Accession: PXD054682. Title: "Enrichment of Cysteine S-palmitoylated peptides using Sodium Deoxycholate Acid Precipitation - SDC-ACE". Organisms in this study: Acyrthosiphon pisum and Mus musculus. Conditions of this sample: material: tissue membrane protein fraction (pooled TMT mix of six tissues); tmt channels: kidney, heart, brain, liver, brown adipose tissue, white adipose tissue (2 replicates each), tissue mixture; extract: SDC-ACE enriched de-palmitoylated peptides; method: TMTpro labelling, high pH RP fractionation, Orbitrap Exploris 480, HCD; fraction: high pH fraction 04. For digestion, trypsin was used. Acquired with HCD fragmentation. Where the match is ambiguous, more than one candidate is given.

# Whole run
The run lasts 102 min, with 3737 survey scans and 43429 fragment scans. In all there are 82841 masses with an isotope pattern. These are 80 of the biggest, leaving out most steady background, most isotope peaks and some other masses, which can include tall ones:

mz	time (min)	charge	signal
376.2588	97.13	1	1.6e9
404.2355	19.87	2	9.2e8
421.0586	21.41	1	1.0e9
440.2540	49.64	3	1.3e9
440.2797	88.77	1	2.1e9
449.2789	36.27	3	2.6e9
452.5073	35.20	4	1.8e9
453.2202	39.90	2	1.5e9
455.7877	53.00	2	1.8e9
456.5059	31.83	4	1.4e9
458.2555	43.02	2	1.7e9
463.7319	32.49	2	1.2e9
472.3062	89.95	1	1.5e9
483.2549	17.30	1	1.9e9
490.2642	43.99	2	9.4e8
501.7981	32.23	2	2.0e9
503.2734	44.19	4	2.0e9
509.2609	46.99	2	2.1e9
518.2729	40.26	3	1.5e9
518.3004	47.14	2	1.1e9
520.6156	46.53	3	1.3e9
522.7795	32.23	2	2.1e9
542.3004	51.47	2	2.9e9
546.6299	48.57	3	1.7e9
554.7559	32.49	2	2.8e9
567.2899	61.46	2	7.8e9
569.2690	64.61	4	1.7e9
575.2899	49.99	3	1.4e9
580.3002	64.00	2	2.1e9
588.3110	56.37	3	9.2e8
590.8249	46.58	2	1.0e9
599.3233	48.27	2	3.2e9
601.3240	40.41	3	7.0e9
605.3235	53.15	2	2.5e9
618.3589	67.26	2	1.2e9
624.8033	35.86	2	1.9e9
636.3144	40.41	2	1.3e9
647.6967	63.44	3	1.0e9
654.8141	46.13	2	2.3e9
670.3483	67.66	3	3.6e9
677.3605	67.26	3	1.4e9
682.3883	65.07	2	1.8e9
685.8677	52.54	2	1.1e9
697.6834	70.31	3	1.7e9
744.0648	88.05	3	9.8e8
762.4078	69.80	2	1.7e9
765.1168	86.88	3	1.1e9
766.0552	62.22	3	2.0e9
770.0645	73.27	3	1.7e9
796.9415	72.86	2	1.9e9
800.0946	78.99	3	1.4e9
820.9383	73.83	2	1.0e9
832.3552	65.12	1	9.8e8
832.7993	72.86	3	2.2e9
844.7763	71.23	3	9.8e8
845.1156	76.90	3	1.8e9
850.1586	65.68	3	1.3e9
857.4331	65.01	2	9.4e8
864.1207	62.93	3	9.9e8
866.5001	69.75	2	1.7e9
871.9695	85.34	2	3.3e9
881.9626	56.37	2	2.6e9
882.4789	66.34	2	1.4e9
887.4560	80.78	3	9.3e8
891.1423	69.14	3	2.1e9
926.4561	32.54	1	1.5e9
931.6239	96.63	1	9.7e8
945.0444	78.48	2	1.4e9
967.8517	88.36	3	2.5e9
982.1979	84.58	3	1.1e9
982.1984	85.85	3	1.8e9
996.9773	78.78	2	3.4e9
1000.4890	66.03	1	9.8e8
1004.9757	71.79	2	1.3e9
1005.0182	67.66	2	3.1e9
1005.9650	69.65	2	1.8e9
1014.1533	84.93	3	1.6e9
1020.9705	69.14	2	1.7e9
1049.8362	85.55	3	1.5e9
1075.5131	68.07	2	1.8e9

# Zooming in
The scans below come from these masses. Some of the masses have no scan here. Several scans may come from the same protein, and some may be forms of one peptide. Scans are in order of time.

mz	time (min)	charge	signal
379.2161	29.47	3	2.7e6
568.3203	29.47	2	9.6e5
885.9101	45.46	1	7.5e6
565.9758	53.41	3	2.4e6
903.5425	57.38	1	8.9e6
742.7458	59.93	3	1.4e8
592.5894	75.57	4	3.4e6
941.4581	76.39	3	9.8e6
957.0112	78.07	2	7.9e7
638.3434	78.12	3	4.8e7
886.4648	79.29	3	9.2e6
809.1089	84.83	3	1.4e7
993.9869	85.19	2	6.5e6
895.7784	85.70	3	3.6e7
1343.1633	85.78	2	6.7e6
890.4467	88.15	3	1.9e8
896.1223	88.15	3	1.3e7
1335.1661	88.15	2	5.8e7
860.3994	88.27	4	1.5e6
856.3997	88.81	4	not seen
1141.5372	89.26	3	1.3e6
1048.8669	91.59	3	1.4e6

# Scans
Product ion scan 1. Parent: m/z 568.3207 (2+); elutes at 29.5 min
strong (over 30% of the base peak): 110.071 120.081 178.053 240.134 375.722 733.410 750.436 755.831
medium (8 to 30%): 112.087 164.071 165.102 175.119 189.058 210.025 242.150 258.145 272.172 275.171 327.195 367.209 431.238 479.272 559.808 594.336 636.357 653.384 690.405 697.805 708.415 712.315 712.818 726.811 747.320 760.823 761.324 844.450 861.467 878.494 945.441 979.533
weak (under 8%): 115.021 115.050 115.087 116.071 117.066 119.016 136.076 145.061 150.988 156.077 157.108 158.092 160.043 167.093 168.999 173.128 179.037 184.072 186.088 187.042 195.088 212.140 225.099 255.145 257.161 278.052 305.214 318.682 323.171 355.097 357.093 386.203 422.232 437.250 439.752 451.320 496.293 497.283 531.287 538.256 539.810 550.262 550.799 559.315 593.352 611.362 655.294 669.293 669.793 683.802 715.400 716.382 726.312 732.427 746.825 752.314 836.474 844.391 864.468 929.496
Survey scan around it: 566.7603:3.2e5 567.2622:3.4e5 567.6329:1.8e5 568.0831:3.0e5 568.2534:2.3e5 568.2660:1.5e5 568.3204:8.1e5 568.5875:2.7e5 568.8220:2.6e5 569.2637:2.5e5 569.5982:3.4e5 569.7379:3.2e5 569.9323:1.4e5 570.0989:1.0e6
Identified fragments: y1 = 175.119, y2 = 272.172, y5 = 653.384, y5^2 = 327.195, y6 = 750.436, y6^2 = 375.722, y7 = 878.494, y7^2 = 439.752, y8^2 = 496.293, y9^2 = 539.810, b2 = 145.061, b3 = 258.145, b4 = 386.203, b8 = 864.468, y1-18 = 157.108, y1-17 = 158.092, y2-17 = 255.145, y5-17 = 636.357, y5-17^2 = 318.682, y6-17 = 733.410, y6-17^2 = 367.209, y7-17 = 861.467, y7-17^2 = 431.238, b3-18 = 240.134, a2 = 117.066, a8 = 836.474, parent-18^2 = 559.315, parent-17^2 = 559.808, int QPP = 323.171, int PPQR = 479.272, imm. R-17 = 112.087
Peptide: GSLQPPQRPR (very high, 99%)
From: Transmembrane protein 160 (Tmem160, Q9D938)

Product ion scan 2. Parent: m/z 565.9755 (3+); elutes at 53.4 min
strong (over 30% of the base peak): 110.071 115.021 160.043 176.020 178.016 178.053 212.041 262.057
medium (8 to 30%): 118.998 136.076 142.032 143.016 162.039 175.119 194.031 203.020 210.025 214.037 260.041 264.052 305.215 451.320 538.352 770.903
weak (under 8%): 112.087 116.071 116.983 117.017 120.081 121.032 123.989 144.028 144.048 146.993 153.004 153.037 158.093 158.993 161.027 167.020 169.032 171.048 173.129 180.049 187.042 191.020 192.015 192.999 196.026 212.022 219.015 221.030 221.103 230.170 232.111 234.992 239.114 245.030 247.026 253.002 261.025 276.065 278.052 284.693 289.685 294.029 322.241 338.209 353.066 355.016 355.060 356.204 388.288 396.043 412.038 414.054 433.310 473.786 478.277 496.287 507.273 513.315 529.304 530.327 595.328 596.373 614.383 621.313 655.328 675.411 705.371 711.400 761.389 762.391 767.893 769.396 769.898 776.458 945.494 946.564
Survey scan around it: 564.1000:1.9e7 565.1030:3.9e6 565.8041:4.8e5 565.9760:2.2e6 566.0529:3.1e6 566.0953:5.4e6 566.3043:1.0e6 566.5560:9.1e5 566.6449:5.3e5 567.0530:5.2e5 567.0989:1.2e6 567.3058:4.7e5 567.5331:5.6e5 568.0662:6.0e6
Identified fragments: y1 = 175.119, y6 = 705.371, y10^2 = 595.328, b2 = 507.273, b3 = 621.313, b9^2 = 655.328, y1-17 = 158.093, y8-17 = 945.494, y9-18^2 = 529.304, imm. R-17 = 112.087, cleaved tag = 305.215
Peptide: (+304.21)-SDNLTRAC(+57.02)SLVR (high, 90%)
From: Omega-amidase NIT2 (Nit2, Q9JHW2)

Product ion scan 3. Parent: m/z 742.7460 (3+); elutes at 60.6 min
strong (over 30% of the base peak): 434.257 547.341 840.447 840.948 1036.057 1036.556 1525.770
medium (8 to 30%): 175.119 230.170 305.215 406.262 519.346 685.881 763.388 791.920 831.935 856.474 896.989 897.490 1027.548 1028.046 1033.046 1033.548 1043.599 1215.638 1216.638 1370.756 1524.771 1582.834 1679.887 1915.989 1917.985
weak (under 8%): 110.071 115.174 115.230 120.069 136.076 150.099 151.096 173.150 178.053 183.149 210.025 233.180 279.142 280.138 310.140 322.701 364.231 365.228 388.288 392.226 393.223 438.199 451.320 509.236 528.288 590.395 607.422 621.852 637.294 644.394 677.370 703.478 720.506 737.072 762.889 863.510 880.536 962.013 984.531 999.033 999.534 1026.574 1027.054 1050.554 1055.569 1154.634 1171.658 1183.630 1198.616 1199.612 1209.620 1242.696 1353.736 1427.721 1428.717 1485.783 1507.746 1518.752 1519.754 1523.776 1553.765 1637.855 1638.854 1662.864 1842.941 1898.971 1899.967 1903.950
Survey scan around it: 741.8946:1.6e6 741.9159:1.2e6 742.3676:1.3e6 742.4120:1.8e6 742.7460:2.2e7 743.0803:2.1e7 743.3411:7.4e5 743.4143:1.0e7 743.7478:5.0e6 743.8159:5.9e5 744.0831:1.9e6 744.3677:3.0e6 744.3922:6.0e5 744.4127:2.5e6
Identified fragments: y1 = 175.119, y2 = 607.422, y3 = 720.506, y4 = 880.536, y5 = 1043.599, y6 = 1171.658, y7 = 1242.696, y7^2 = 621.852, y8 = 1370.756, y8^2 = 685.881, y9 = 1485.783, y10 = 1582.834, y10^2 = 791.920, y11 = 1679.887, y11^2 = 840.447, y12^2 = 896.989, b1 = 434.257, b2 = 547.341, b3 = 644.394, b5 = 856.474, b6 = 984.531, b7 = 1055.569, b8 = 1183.630, y2-17 = 590.395, y3-17 = 703.478, y4-17 = 863.510, y6-17 = 1154.634, y8-17 = 1353.736, y8-17^2 = 677.370, y11-17 = 1662.864, y11-17^2 = 831.935, a1 = 406.262, a2 = 519.346, parent-17^3 = 737.072, int PPD = 310.140, int PPDQ = 438.199, int PPDQA = 509.236, int PPDQAQ = 637.294, imm. Y = 136.076, cleaved tag = 305.215, y11^2 13C = 840.948, y12^2 13C = 897.490
Peptide: (+304.21)-ELPPDQAQYC(+57.02)IK(+304.21)R (very high, 99%)
From: Alpha-actinin-2 (Actn2, Q9JI91)

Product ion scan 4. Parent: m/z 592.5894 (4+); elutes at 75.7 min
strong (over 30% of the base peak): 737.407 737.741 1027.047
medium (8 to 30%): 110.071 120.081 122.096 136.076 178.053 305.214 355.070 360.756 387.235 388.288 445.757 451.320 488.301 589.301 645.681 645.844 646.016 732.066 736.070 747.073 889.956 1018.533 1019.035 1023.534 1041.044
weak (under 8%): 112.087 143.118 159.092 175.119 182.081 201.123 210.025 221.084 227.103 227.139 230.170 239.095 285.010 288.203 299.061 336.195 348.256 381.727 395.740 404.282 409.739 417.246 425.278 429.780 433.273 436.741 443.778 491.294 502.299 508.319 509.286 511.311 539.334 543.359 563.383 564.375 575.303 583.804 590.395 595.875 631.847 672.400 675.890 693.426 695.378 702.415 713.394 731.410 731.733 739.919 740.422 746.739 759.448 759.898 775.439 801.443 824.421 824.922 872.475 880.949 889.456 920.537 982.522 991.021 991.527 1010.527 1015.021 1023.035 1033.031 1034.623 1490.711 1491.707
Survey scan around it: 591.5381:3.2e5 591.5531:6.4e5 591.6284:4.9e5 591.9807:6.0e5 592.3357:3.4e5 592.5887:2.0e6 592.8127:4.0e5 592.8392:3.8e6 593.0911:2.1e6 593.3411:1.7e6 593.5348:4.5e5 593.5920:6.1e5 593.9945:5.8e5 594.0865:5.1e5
Identified fragments: y1 = 451.320, y3^2 = 360.756, y4^2 = 425.278, y6^2 = 539.334, y7^2 = 595.875, y8^2 = 675.890, y9^2 = 739.919, y10^2 = 775.439, b1 = 404.282, b4^2 = 409.739, b6^2 = 509.286, b7^2 = 589.301, b8^2 = 645.844, b9^2 = 695.378, b10^2 = 759.898, b11^2 = 824.421, y2-17 = 590.395, y9-17^2 = 731.410, b2-17 = 543.359, b3-17 = 672.400, b4-17 = 801.443, b5-17 = 872.475, b5-17^2 = 436.741, imm. R-17 = 112.087, cleaved tag = 305.214, y9^2 13C = 740.422, b11^2 13C = 824.922
Peptide: (+304.21)-VREEAQC(+57.02)LVEELRK(+304.21) (very high, 99%)
From: Cytochrome P450 2C38 (Cyp2c38, P56655)

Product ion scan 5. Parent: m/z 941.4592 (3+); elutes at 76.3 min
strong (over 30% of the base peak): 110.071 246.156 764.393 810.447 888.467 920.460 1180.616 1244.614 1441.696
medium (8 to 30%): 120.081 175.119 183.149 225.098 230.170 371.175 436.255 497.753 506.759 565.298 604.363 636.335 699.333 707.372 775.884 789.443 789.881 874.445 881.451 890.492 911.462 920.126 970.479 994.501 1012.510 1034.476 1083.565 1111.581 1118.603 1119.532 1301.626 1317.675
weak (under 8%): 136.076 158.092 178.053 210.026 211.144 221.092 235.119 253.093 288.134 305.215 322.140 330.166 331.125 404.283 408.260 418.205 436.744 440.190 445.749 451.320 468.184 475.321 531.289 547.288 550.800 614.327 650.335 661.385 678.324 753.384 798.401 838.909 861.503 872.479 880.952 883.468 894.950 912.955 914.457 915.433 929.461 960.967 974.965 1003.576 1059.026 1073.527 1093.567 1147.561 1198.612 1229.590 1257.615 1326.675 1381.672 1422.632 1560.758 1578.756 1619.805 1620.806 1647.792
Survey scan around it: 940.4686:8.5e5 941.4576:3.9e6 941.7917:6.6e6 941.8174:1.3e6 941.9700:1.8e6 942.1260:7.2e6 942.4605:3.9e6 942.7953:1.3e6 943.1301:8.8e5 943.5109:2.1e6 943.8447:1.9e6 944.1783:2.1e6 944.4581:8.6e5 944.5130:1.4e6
Identified fragments: y1 = 175.119, y2 = 246.156, y4 = 418.205, y5 = 531.289, y6 = 678.324, y8 = 874.445, y9 = 1034.476, y10 = 1147.561, y11 = 1244.614, y12 = 1381.672, b1 = 436.255, b2 = 565.298, b3 = 636.335, b4 = 707.372, b5 = 764.393, b6 = 911.462, b7 = 1012.510, b8 = 1111.581, b9 = 1198.612, b11 = 1326.675, b12 = 1441.696, b13 = 1578.756, b13^2 = 789.881, b15^2 = 894.950, b16^2 = 974.965, y1-17 = 158.092, y6-64 = 614.327, y8-64 = 810.447, y9-64 = 970.479, y10-64 = 1083.565, y11-64 = 1180.616, y12-64 = 1317.675, y16-64 = 1647.792, b2-18 = 547.288, b7-18 = 994.501, b8-18 = 1093.567, b13-18 = 1560.758, a1 = 408.260, a6 = 883.468, parent-64^3 = 920.126, int PI-28 = 183.149, int PI = 211.144, int DH-28 = 225.098, int HP = 235.119, int DH = 253.093, int SGAD = 331.125, int PIC(+57.02) = 371.175, imm. H = 110.071, imm. F = 120.081, cleaved tag = 305.215
Peptide: (+304.21)-MEAAGFTVSGADHPIC(+57.02)PVM(+15.99)LGDAR (very high, 99%)
From: 2-amino-3-ketobutyrate coenzyme A ligase, mitochondrial (Gcat, O88986)

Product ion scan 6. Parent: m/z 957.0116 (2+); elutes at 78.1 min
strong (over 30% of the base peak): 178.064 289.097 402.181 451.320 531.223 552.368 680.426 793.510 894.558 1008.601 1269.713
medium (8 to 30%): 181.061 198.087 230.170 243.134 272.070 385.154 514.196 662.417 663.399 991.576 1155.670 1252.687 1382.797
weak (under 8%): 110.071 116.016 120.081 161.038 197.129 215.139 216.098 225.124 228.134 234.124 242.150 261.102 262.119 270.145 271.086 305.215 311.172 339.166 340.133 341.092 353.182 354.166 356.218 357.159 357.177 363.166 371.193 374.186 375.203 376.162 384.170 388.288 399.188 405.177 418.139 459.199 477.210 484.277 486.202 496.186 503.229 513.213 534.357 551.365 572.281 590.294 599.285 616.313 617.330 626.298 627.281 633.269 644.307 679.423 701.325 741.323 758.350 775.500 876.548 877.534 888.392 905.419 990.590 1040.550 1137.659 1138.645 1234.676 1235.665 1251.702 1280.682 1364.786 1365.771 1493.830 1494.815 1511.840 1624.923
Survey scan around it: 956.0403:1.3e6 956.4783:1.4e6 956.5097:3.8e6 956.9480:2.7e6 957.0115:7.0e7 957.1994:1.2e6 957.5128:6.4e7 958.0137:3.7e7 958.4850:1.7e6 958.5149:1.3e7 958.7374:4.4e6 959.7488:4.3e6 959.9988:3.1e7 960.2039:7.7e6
Identified fragments: y1 = 451.320, y2 = 552.368, y3 = 680.426, y4 = 793.510, y5 = 894.558, y6 = 1008.601, y7 = 1155.670, y8 = 1269.713, y9 = 1382.797, y10 = 1511.840, y11 = 1624.923, b2 = 289.097, b3 = 402.181, b4 = 531.223, b5 = 644.307, b6 = 758.350, b7 = 905.419, y2-18 = 534.357, y3-18 = 662.417, y3-17 = 663.399, y4-18 = 775.500, y5-18 = 876.548, y5-17 = 877.534, y6-18 = 990.590, y6-17 = 991.576, y7-18 = 1137.659, y7-17 = 1138.645, y8-18 = 1251.702, y8-17 = 1252.687, y9-18 = 1364.786, y9-17 = 1365.771, y10-18 = 1493.830, y10-17 = 1494.815, b2-18 = 271.086, b2-17 = 272.070, b3-18 = 384.170, b3-17 = 385.154, b4-18 = 513.213, b4-17 = 514.196, b5-18 = 626.298, b5-17 = 627.281, b6-17 = 741.323, b7-17 = 888.392, a2 = 261.102, a3 = 374.186, a4 = 503.229, a5 = 616.313, int TL-18 = 197.129, int NT-18 = 198.087, int TL = 215.139, int NT = 216.098, int LE-18 = 225.124, int IN = 228.134, int NF-28 = 234.124, int QL = 242.150, int LE = 243.134, int NF = 262.119, int EIN-18 = 339.166, int QLE-18 = 353.182, int LEI = 356.218, int EIN = 357.177, int FNT = 363.166, int QLE = 371.193, int INF = 375.203, int NFN = 376.162, int NFNT = 477.210, int QLEI = 484.277, imm. F = 120.081, cleaved tag = 305.215
Peptide: C(+57.02)QLEINFNTLQTK(+304.21) (very high, 99%)
From: Alpha-actinin-2 (Actn2, Q9JI91) (or a close relative)

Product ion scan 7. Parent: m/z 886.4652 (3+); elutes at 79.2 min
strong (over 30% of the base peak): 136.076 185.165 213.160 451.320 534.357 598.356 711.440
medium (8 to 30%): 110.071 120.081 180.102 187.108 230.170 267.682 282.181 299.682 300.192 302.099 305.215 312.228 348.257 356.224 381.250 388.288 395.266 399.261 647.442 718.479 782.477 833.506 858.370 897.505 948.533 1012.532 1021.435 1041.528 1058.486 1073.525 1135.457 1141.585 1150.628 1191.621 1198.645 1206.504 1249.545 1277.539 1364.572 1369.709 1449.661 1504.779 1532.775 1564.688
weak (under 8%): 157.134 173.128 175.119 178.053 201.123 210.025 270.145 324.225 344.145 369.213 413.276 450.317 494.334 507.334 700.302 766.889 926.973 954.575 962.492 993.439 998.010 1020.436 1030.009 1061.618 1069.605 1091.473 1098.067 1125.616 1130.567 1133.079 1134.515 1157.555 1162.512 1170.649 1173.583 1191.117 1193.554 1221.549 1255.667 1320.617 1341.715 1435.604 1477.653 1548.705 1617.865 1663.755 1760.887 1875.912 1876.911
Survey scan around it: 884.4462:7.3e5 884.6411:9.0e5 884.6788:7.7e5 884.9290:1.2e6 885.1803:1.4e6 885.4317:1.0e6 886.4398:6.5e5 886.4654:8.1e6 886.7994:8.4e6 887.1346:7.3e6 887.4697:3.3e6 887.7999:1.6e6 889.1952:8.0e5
Identified fragments: y1 = 451.320, y2 = 598.356, y2^2 = 299.682, y3 = 711.440, y3^2 = 356.224, y4 = 782.477, y5 = 897.505, y6 = 1012.532, y7 = 1125.616, y16^2 = 1030.009, y17^2 = 1073.525, y19^2 = 1173.583, b2 = 213.160, b3 = 312.228, b4 = 399.261, b10 = 954.575, b11 = 1069.605, b12 = 1198.645, b13 = 1255.667, b14 = 1369.709, b15 = 1532.775, b15^2 = 766.889, b17 = 1760.887, b18 = 1875.912, y2-64 = 534.357, y2-64^2 = 267.682, y3-64 = 647.442, y3-64^2 = 324.225, y4-64 = 718.479, y5-64 = 833.506, y6-64 = 948.533, y7-64 = 1061.618, y16-64^2 = 998.010, y17-64^2 = 1041.528, y19-64^2 = 1141.585, b4-18 = 381.250, b5-18 = 494.334, a2 = 185.165, a12 = 1170.649, a14 = 1341.715, a15 = 1504.779, int SL-28 = 173.128, int VS = 187.108, int SL = 201.123, int LVS-18 = 282.181, int LVS = 300.192, int DEG = 302.099, int LDD = 344.145, int LVSL = 413.276, imm. Y = 136.076, cleaved tag = 305.215, b18 13C = 1876.911
Peptide: VLVSLSAAGRDEGNYLDDALM(+15.99)K(+304.21) (very high, 99%)
From: Annexin A4 (Anxa4, P97429)

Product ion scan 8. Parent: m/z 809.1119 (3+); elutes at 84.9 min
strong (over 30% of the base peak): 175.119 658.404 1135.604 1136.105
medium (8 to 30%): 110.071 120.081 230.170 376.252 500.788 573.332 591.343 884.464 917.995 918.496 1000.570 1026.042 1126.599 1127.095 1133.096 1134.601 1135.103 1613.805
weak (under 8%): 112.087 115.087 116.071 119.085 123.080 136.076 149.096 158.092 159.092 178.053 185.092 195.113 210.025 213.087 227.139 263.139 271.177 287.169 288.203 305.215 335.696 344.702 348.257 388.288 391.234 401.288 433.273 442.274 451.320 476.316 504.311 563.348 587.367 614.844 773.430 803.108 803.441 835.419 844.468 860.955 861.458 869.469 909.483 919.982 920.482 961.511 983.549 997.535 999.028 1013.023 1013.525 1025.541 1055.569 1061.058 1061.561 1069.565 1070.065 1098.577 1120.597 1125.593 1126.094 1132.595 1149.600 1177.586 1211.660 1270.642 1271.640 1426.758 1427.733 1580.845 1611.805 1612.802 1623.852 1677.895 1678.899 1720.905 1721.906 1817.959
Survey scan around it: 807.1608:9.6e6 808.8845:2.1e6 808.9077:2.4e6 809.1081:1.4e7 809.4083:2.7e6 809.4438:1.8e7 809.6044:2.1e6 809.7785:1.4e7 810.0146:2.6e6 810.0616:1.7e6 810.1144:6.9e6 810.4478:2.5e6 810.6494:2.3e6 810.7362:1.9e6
Identified fragments: y1 = 175.119, y2 = 288.203, y3 = 401.288, y4 = 587.367, y5 = 658.404, y6 = 773.430, y7 = 844.468, y8 = 1000.570, y8^2 = 500.788, y10^2 = 614.844, y15^2 = 869.469, y16^2 = 917.995, y17^2 = 961.511, y19^2 = 1025.541, b1 = 376.252, b2 = 433.273, b3 = 504.311, b4 = 591.343, b15^2 = 884.464, b16^2 = 919.982, b17^2 = 1013.023, b18^2 = 1069.565, y1-17 = 158.092, y2-17 = 271.177, y8-17 = 983.549, y9-17 = 1098.577, y10-17 = 1211.660, y12-18 = 1426.758, y12-17 = 1427.733, y14-17 = 1623.852, y15-17 = 1720.905, y15-17^2 = 860.955, y16-17 = 1817.959, y16-17^2 = 909.483, b4-18 = 573.332, b18-17^2 = 1061.058, a1 = 348.257, a3 = 476.316, a4 = 563.348, parent-18^3 = 803.108, parent-17^3 = 803.441, int PPPV = 391.234, imm. R-17 = 112.087, imm. W = 159.092, cleaved tag = 305.215, y15-17^2 13C = 861.458, y16^2 13C = 918.496, b16^2 13C = 920.482, b17^2 13C = 1013.525, y19^2 13C = 1026.042, b18-17^2 13C = 1061.561, b18^2 13C = 1070.065, y15-17 13C = 1721.906
Peptide: (+304.21)-AGASPPPVSELDRADAWLLR (very high, 99%)
From: Transmembrane protein 160 (Tmem160, Q9D938)

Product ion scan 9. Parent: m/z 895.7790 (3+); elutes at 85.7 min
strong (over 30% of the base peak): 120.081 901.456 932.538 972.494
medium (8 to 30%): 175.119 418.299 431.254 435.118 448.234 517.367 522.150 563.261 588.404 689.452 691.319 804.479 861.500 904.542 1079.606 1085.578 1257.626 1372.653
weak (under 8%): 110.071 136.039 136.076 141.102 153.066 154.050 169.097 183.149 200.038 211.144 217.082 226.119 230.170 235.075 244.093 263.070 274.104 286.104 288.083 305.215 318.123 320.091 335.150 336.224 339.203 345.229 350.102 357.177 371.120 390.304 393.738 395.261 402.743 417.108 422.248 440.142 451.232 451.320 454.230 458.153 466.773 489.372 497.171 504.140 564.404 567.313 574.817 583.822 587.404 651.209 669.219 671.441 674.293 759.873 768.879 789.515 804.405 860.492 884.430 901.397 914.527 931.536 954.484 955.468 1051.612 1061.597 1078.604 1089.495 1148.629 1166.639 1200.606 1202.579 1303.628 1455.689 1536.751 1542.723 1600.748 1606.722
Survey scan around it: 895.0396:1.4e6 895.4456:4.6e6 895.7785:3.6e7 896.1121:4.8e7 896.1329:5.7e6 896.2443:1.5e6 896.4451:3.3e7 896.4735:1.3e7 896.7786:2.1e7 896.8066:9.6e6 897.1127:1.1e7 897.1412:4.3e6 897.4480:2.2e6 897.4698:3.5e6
Identified fragments: y1 = 175.119, y2 = 335.150, y3 = 448.234, y4 = 563.261, y5 = 691.319, y6 = 804.405, y7 = 901.456, y7^2 = 451.232, y8 = 972.494, y9 = 1085.578, y10 = 1200.606, y11 = 1257.626, y12 = 1372.653, y14 = 1606.722, b1 = 418.299, b2 = 517.367, b3 = 588.404, b4 = 689.452, b5 = 804.479, b6 = 861.500, b7 = 932.538, b8 = 1079.606, b9 = 1166.639, b13 = 1600.748, y2-17 = 318.123, y5-17 = 674.293, y7-17 = 884.430, y8-18 = 954.484, y8-17 = 955.468, y13-64 = 1455.689, y14-64 = 1542.723, b4-18 = 671.441, b7-18 = 914.527, b8-18 = 1061.597, b9-18 = 1148.629, b13-64 = 1536.751, a1 = 390.304, a2 = 489.372, a7 = 904.542, a8 = 1051.612, int AP-28 = 141.102, int AP = 169.097, int PL-28 = 183.149, int PL = 211.144, int TD = 217.082, int SM(+15.99) = 235.075, int QD = 244.093, int M(+15.99)D = 263.070, int TDG = 274.104, int DGD = 288.083, int M(+15.99)DG = 320.091, int PLQ = 339.203, int SM(+15.99)D = 350.102, int LQD = 357.177, int M(+15.99)DGD = 435.118, int PLQD = 454.230, int FSM(+15.99)D = 497.171, int PLQDI = 567.313, imm. F = 120.081, cleaved tag = 305.215
Peptide: (+304.21)-LVATDGAFSM(+15.99)DGDIAPLQDIC(+57.02)R (very high, 99%)
From: 2-amino-3-ketobutyrate coenzyme A ligase, mitochondrial (Gcat, O88986)

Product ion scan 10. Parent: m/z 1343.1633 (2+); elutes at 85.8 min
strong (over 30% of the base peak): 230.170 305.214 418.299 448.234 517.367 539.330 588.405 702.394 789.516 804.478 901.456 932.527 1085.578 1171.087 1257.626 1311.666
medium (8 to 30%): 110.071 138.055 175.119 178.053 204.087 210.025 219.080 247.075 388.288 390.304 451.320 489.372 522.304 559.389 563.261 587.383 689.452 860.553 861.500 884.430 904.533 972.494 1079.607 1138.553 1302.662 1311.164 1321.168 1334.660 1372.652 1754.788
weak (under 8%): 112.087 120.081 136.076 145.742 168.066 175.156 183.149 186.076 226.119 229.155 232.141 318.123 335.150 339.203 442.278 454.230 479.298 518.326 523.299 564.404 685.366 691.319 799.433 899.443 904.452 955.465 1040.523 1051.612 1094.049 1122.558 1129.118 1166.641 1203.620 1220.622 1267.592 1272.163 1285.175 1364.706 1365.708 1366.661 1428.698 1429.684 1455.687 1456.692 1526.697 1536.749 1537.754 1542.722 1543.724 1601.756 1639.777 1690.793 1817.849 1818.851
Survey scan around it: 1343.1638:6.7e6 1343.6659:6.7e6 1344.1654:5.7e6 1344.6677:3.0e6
Same neutral mass as scan 9, in a different charge state and at about the same time. Shared peaks include that scan's y3, y4, y5, y7, y8, y9, y11 and y12.
Identified fragments: y1 = 175.119, y2 = 335.150, y3 = 448.234, y4 = 563.261, y5 = 691.319, y7 = 901.456, y8 = 972.494, y9 = 1085.578, y11 = 1257.626, y12 = 1372.652, b1 = 418.299, b2 = 517.367, b3 = 588.405, b4 = 689.452, b5 = 804.478, b6 = 861.500, b8 = 1079.607, b9 = 1166.641, b11 = 1428.698, y2-17 = 318.123, y7-17 = 884.430, y8-17 = 955.465, y13-64 = 1455.687, y14-64 = 1542.722, y17-64 = 1817.849, b11-64 = 1364.706, b13-64 = 1536.749, a1 = 390.304, a2 = 489.372, a8 = 1051.612, parent-64^2 = 1311.164, parent-17^2 = 1334.660, int PLQ = 339.203, int PLQD = 454.230, imm. R-17 = 112.087, imm. F = 120.081, cleaved tag = 305.214, b11-64 13C = 1365.708, y13-64 13C = 1456.692, b13-64 13C = 1537.754, y14-64 13C = 1543.724, y17-64 13C = 1818.851
Peptide: (+304.21)-LVATDGAFSM(+15.99)DGDIAPLQDIC(+57.02)R (very high, 99%)
From: 2-amino-3-ketobutyrate coenzyme A ligase, mitochondrial (Gcat, O88986)

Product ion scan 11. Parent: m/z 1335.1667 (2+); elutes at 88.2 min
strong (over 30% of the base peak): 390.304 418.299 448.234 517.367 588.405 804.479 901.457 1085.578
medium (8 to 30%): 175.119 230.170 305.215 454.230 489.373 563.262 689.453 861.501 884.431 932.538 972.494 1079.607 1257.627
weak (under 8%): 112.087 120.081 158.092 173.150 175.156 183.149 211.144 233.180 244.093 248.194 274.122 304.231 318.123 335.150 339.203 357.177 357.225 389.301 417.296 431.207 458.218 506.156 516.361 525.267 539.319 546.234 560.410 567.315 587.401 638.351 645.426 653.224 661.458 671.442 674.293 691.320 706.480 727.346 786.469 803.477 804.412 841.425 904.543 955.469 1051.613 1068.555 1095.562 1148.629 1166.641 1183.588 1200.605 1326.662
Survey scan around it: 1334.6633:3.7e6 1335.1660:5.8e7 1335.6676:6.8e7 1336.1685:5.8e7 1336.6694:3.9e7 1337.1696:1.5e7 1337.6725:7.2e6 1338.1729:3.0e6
Compared with scan 10, the neutral mass is about 15.99 Da lighter. Recurring here: scan 10's y2, y3, y4, y5, y7, y8, y9 and y11.
Identified fragments: y1 = 175.119, y2 = 335.150, y3 = 448.234, y4 = 563.262, y5 = 691.320, y7 = 901.457, y8 = 972.494, y9 = 1085.578, y10 = 1200.605, y11 = 1257.627, b1 = 418.299, b2 = 517.367, b3 = 588.405, b4 = 689.453, b5 = 804.479, b6 = 861.501, b7 = 932.538, b8 = 1079.607, b9 = 1166.641, y1-17 = 158.092, y2-17 = 318.123, y3-17 = 431.207, y4-17 = 546.234, y5-17 = 674.293, y7-17 = 884.431, y8-17 = 955.469, y9-17 = 1068.555, y10-17 = 1183.588, b4-18 = 671.442, b5-18 = 786.469, b9-18 = 1148.629, a1 = 390.304, a2 = 489.373, a3 = 560.410, a4 = 661.458, a7 = 904.543, a8 = 1051.613, parent-17^2 = 1326.662, int PL-28 = 183.149, int PL = 211.144, int QD = 244.093, int IC(+57.02) = 274.122, int PLQ = 339.203, int LQD = 357.177, int PLQD = 454.230, int PLQDI = 567.315, int PLQDIC(+57.02) = 727.346, imm. R-17 = 112.087, imm. F = 120.081, cleaved tag = 305.215
Peptide: (+304.21)-LVATDGAFSMDGDIAPLQDIC(+57.02)R (very high, 99%)
From: 2-amino-3-ketobutyrate coenzyme A ligase, mitochondrial (Gcat, O88986)

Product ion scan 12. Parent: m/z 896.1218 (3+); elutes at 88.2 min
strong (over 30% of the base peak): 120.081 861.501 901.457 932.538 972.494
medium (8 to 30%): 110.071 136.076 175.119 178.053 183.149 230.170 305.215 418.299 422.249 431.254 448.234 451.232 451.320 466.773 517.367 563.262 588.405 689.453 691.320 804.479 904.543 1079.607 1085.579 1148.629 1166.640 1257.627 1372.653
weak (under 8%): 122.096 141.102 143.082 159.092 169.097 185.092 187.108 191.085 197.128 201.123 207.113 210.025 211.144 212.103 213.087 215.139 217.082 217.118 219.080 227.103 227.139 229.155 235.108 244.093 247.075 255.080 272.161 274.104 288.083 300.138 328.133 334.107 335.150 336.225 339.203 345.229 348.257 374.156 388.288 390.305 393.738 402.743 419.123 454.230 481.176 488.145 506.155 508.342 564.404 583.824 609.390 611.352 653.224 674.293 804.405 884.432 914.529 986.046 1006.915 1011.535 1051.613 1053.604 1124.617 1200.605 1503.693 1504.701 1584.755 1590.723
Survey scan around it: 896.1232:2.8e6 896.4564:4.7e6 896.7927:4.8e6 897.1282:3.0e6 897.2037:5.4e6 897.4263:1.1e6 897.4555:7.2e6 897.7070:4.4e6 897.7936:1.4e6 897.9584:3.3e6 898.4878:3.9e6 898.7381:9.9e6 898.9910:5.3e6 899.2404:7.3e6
Identified fragments: y1 = 175.119, y2 = 335.150, y3 = 448.234, y4 = 563.262, y5 = 691.320, y6 = 804.405, y7 = 901.457, y7^2 = 451.232, y8 = 972.494, y9 = 1085.579, y10 = 1200.605, y11 = 1257.627, y12 = 1372.653, b1 = 418.299, b2 = 517.367, b3 = 588.405, b4 = 689.453, b5 = 804.479, b6 = 861.501, b7 = 932.538, b8 = 1079.607, b9 = 1166.640, y5-17 = 674.293, y7-17 = 884.432, b7-18 = 914.529, b9-18 = 1148.629, a1 = 390.305, a7 = 904.543, a8 = 1051.613, int AP-28 = 141.102, int AP = 169.097, int PL-28 = 183.149, int FS-28 = 207.113, int PL = 211.144, int TD = 217.082, int FS = 235.108, int QD = 244.093, int VAT = 272.161, int TDG = 274.104, int DGD = 288.083, int PLQ = 339.203, int PLQD = 454.230, imm. F = 120.081, cleaved tag = 305.215
Peptide: (+304.21)-LVATDGAFSM(+15.99)DGDIAPLQDIC(+57.02)R picked at isotope +1 (high, 90%)
From: 2-amino-3-ketobutyrate coenzyme A ligase, mitochondrial (Gcat, O88986)

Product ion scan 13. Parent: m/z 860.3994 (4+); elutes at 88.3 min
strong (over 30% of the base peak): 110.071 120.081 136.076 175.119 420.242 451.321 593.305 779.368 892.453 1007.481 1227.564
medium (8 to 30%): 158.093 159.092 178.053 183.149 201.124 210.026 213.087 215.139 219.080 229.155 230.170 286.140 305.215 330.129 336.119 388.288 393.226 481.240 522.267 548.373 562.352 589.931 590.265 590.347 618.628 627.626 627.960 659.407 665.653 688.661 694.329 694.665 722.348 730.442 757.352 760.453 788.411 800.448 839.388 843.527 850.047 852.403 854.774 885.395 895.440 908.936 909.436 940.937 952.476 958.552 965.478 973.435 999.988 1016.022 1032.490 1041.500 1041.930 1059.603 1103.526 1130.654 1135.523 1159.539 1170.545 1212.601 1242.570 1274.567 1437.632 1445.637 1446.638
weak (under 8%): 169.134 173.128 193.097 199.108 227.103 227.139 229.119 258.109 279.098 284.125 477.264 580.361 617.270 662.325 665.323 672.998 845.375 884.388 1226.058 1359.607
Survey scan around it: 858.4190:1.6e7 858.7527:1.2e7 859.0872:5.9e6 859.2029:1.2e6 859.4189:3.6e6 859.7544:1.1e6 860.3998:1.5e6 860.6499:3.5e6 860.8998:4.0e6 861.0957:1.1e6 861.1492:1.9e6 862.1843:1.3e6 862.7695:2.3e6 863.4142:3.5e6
Identified fragments: y1 = 175.119, y3 = 393.226, y4 = 522.267, y5 = 593.305, y6 = 722.348, y7 = 779.368, y8 = 892.453, y9 = 1007.481, y10 = 1170.545, y11 = 1227.564, y13 = 1445.637, y19^2 = 1103.526, b1 = 420.242, b2 = 477.264, b3 = 590.347, b5 = 852.403, b8^2 = 617.270, b12^2 = 884.388, b12^3 = 589.931, b13^2 = 940.937, b13^3 = 627.626, b14^3 = 665.323, b15^3 = 694.329, y1-17 = 158.093, b5-64 = 788.411, a3 = 562.352, int IS-28 = 173.128, int IS = 201.124, int SM = 219.080, int DL = 229.119, int GEA = 258.109, int YD = 279.098, int DLG = 286.140, int EAE = 330.129, int GYD = 336.119, imm. H = 110.071, imm. F = 120.081, imm. Y = 136.076, cleaved tag = 305.215, b12^3 13C = 590.265, b13^3 13C = 627.960, b14^3 13C = 665.653, b15^3 13C = 694.665, y13 13C = 1446.638
Peptide: (+304.21)-N(+0.98)GLM(+15.99)DHEDFRAC(+57.02)LISMGYDLGEAEFAR (very high, 99%)
From: Alpha-actinin-2 (Actn2, Q9JI91)

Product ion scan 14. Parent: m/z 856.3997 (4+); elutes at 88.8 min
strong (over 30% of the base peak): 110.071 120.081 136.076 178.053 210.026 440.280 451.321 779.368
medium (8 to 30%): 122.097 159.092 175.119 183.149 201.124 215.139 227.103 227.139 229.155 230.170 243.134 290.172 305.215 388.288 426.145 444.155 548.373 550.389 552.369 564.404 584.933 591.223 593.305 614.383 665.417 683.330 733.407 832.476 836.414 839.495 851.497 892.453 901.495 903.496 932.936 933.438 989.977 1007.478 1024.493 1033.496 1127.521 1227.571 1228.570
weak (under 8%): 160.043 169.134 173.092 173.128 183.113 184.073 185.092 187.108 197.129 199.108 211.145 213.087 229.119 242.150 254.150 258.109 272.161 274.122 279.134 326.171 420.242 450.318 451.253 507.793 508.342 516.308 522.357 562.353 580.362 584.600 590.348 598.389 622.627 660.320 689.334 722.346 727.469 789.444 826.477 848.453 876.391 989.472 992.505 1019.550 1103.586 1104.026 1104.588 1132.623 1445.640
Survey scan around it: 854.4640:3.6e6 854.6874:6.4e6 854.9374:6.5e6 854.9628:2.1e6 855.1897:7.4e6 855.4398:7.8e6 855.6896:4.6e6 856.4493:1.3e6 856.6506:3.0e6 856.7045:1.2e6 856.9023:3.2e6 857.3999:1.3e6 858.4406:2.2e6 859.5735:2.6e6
Compared with scan 13, the neutral mass is about 16.00 Da lighter. The peaks in common include that scan's y1, y5, y6, y7, y8, y9, y11 and y13. Moved by the same mass, divided by the ion's charge: that scan's b5 to 836.414, b12^2 to 876.391, b12^3 to 584.600, b13^2 to 932.936.
Identified fragments: y1 = 175.119, y5 = 593.305, y6 = 722.346, y7 = 779.368, y8 = 892.453, y9 = 1007.478, y11 = 1227.571, y13 = 1445.640, b1 = 420.242, b3 = 590.348, b5 = 836.414, b12^2 = 876.391, b12^3 = 584.600, b13^2 = 932.936, b14^2 = 989.472, a3 = 562.353, int GEA = 258.109, imm. H = 110.071, imm. F = 120.081, imm. Y = 136.076, cleaved tag = 305.215, b12^3 13C = 584.933, b13^2 13C = 933.438, b14^2 13C = 989.977, y11 13C = 1228.570
Peptide: (+304.21)-N(+0.98)GLMDHEDFRAC(+57.02)LISMGYDLGEAEFAR (very high, 99%)
From: Alpha-actinin-2 (Actn2, Q9JI91)

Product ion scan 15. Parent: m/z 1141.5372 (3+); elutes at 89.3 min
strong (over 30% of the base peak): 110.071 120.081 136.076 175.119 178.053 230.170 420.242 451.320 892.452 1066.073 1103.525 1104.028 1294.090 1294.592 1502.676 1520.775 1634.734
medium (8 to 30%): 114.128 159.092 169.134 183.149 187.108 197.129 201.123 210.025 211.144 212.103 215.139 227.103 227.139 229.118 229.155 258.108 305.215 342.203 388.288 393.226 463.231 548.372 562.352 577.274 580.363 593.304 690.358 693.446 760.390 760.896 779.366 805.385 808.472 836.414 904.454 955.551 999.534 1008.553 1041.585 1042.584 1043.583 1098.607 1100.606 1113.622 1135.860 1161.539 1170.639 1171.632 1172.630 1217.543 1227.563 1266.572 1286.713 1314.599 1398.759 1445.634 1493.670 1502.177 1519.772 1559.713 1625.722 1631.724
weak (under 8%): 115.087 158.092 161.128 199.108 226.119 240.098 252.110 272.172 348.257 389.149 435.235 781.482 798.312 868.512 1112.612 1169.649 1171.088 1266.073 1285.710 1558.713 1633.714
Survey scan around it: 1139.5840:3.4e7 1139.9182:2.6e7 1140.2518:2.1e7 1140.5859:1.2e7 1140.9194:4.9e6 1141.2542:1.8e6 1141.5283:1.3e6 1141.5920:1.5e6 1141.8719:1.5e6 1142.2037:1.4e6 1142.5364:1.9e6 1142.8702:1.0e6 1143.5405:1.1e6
The same neutral mass as scan 14, at another charge and at about the same time. Shared peaks include that scan's b1, b5, y1, y5, y7, y8, y11 and y13.
Identified fragments: y1 = 175.119, y3 = 393.226, y5 = 593.304, y7 = 779.366, y8 = 892.452, y11 = 1227.563, y13 = 1445.634, y14 = 1558.713, y19^2 = 1103.525, y22^2 = 1294.090, y26^2 = 1502.177, b1 = 420.242, b5 = 836.414, b8 = 1217.543, b19^2 = 1266.073, y1-17 = 158.092, y26-17^2 = 1493.670, a3 = 562.352, parent-17^3 = 1135.860, int GEA-18 = 240.098, int GEA = 258.108, imm. H = 110.071, imm. F = 120.081, imm. Y = 136.076, cleaved tag = 305.215, y19^2 13C = 1104.028, b19^2 13C = 1266.572, y22^2 13C = 1294.592, y26^2 13C = 1502.676, y14 13C = 1559.713
Peptide: (+304.21)-N(+0.98)GLMDHEDFRAC(+57.02)LISMGYDLGEAEFAR (high, 90%)
From: Alpha-actinin-2 (Actn2, Q9JI91)

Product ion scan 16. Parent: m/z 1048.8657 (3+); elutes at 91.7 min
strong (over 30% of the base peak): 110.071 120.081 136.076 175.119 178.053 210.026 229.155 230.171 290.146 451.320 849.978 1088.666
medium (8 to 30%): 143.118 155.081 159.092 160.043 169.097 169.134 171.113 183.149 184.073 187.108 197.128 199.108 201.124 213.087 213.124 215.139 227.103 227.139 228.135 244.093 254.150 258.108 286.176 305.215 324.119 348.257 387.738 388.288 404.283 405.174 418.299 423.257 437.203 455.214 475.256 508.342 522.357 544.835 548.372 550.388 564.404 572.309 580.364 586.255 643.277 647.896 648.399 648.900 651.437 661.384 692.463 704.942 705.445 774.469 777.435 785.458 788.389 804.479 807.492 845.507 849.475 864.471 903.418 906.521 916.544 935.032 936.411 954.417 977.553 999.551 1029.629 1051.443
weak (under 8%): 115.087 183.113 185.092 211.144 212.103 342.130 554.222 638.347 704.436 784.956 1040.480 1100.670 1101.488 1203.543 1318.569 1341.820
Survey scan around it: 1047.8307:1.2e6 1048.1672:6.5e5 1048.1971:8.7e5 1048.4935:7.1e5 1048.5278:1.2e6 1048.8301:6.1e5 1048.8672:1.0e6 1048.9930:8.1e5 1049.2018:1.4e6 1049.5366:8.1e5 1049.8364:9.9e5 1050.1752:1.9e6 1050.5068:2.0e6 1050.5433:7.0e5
Identified fragments: y1 = 175.119, y2 = 290.146, y3 = 405.174, y7 = 788.389, y8 = 903.418, y9 = 1040.480, y10 = 1203.543, y11 = 1318.569, b1 = 404.283, b3 = 661.384, b4 = 774.469, b5 = 845.507, b6 = 916.544, b7 = 1029.629, b8 = 1100.670, imm. H = 110.071, imm. Y = 136.076, cleaved tag = 305.215
Peptide: (+304.21)-VEQIAAIAQELNELDYHDAVNVN(+0.98)DR (very high, 98%)
From: Alpha-actinin-2 (Actn2, Q9JI91)

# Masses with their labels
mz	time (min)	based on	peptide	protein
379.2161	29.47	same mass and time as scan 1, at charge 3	GSLQPPQRPR	Tmem160
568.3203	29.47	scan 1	GSLQPPQRPR	Tmem160
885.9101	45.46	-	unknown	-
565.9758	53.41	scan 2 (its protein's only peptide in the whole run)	(+304.21)-SDNLTRAC(+57.02)SLVR	Nit2 (rests on one peptide)
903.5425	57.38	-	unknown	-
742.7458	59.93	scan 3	(+304.21)-ELPPDQAQYC(+57.02)IK(+304.21)R	Actn2
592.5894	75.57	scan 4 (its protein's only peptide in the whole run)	(+304.21)-VREEAQC(+57.02)LVEELRK(+304.21)	Cyp2c38 (rests on one peptide)
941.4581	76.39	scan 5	(+304.21)-MEAAGFTVSGADHPIC(+57.02)PVM(+15.99)LGDAR	Gcat
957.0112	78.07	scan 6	C(+57.02)QLEINFNTLQTK(+304.21)	Actn2 (or a close relative)
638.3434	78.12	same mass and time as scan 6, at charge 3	C(+57.02)QLEINFNTLQTK(+304.21)	Actn2 (or a close relative)
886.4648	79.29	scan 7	VLVSLSAAGRDEGNYLDDALM(+15.99)K(+304.21)	Anxa4
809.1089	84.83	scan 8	(+304.21)-AGASPPPVSELDRADAWLLR	Tmem160
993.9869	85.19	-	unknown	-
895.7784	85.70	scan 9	(+304.21)-LVATDGAFSM(+15.99)DGDIAPLQDIC(+57.02)R	Gcat
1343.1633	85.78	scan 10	(+304.21)-LVATDGAFSM(+15.99)DGDIAPLQDIC(+57.02)R	Gcat
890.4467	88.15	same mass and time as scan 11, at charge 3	(+304.21)-LVATDGAFSMDGDIAPLQDIC(+57.02)R	Gcat
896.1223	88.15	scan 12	(+304.21)-LVATDGAFSM(+15.99)DGDIAPLQDIC(+57.02)R picked at isotope +1	Gcat
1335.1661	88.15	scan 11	(+304.21)-LVATDGAFSMDGDIAPLQDIC(+57.02)R	Gcat
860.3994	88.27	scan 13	(+304.21)-N(+0.98)GLM(+15.99)DHEDFRAC(+57.02)LISMGYDLGEAEFAR	Actn2
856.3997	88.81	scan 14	(+304.21)-N(+0.98)GLMDHEDFRAC(+57.02)LISMGYDLGEAEFAR	Actn2
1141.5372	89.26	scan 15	(+304.21)-N(+0.98)GLMDHEDFRAC(+57.02)LISMGYDLGEAEFAR	Actn2
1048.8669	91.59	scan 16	(+304.21)-VEQIAAIAQELNELDYHDAVNVN(+0.98)DR	Actn2

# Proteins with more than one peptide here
- Scans 1 and 8: 2 peptides of Transmembrane protein 160 (Tmem160, Q9D938). These scans cover residues 20-29 and 45-64 of its 188 residues.
- Scans 3, 6, 13, 14, 15 and 16: 4 peptides of Alpha-actinin-2 (Actn2, Q9JI91). These scans cover residues 339-351, 458-482, 770-796 and 853-865 of its 894 residues. 1 of the peptides could also come from a close relative.
- Scans 5, 9, 10, 11 and 12: 2 peptides of 2-amino-3-ketobutyrate coenzyme A ligase, mitochondrial (Gcat, O88986). These scans cover residues 195-216 and 331-354 of its 416 residues.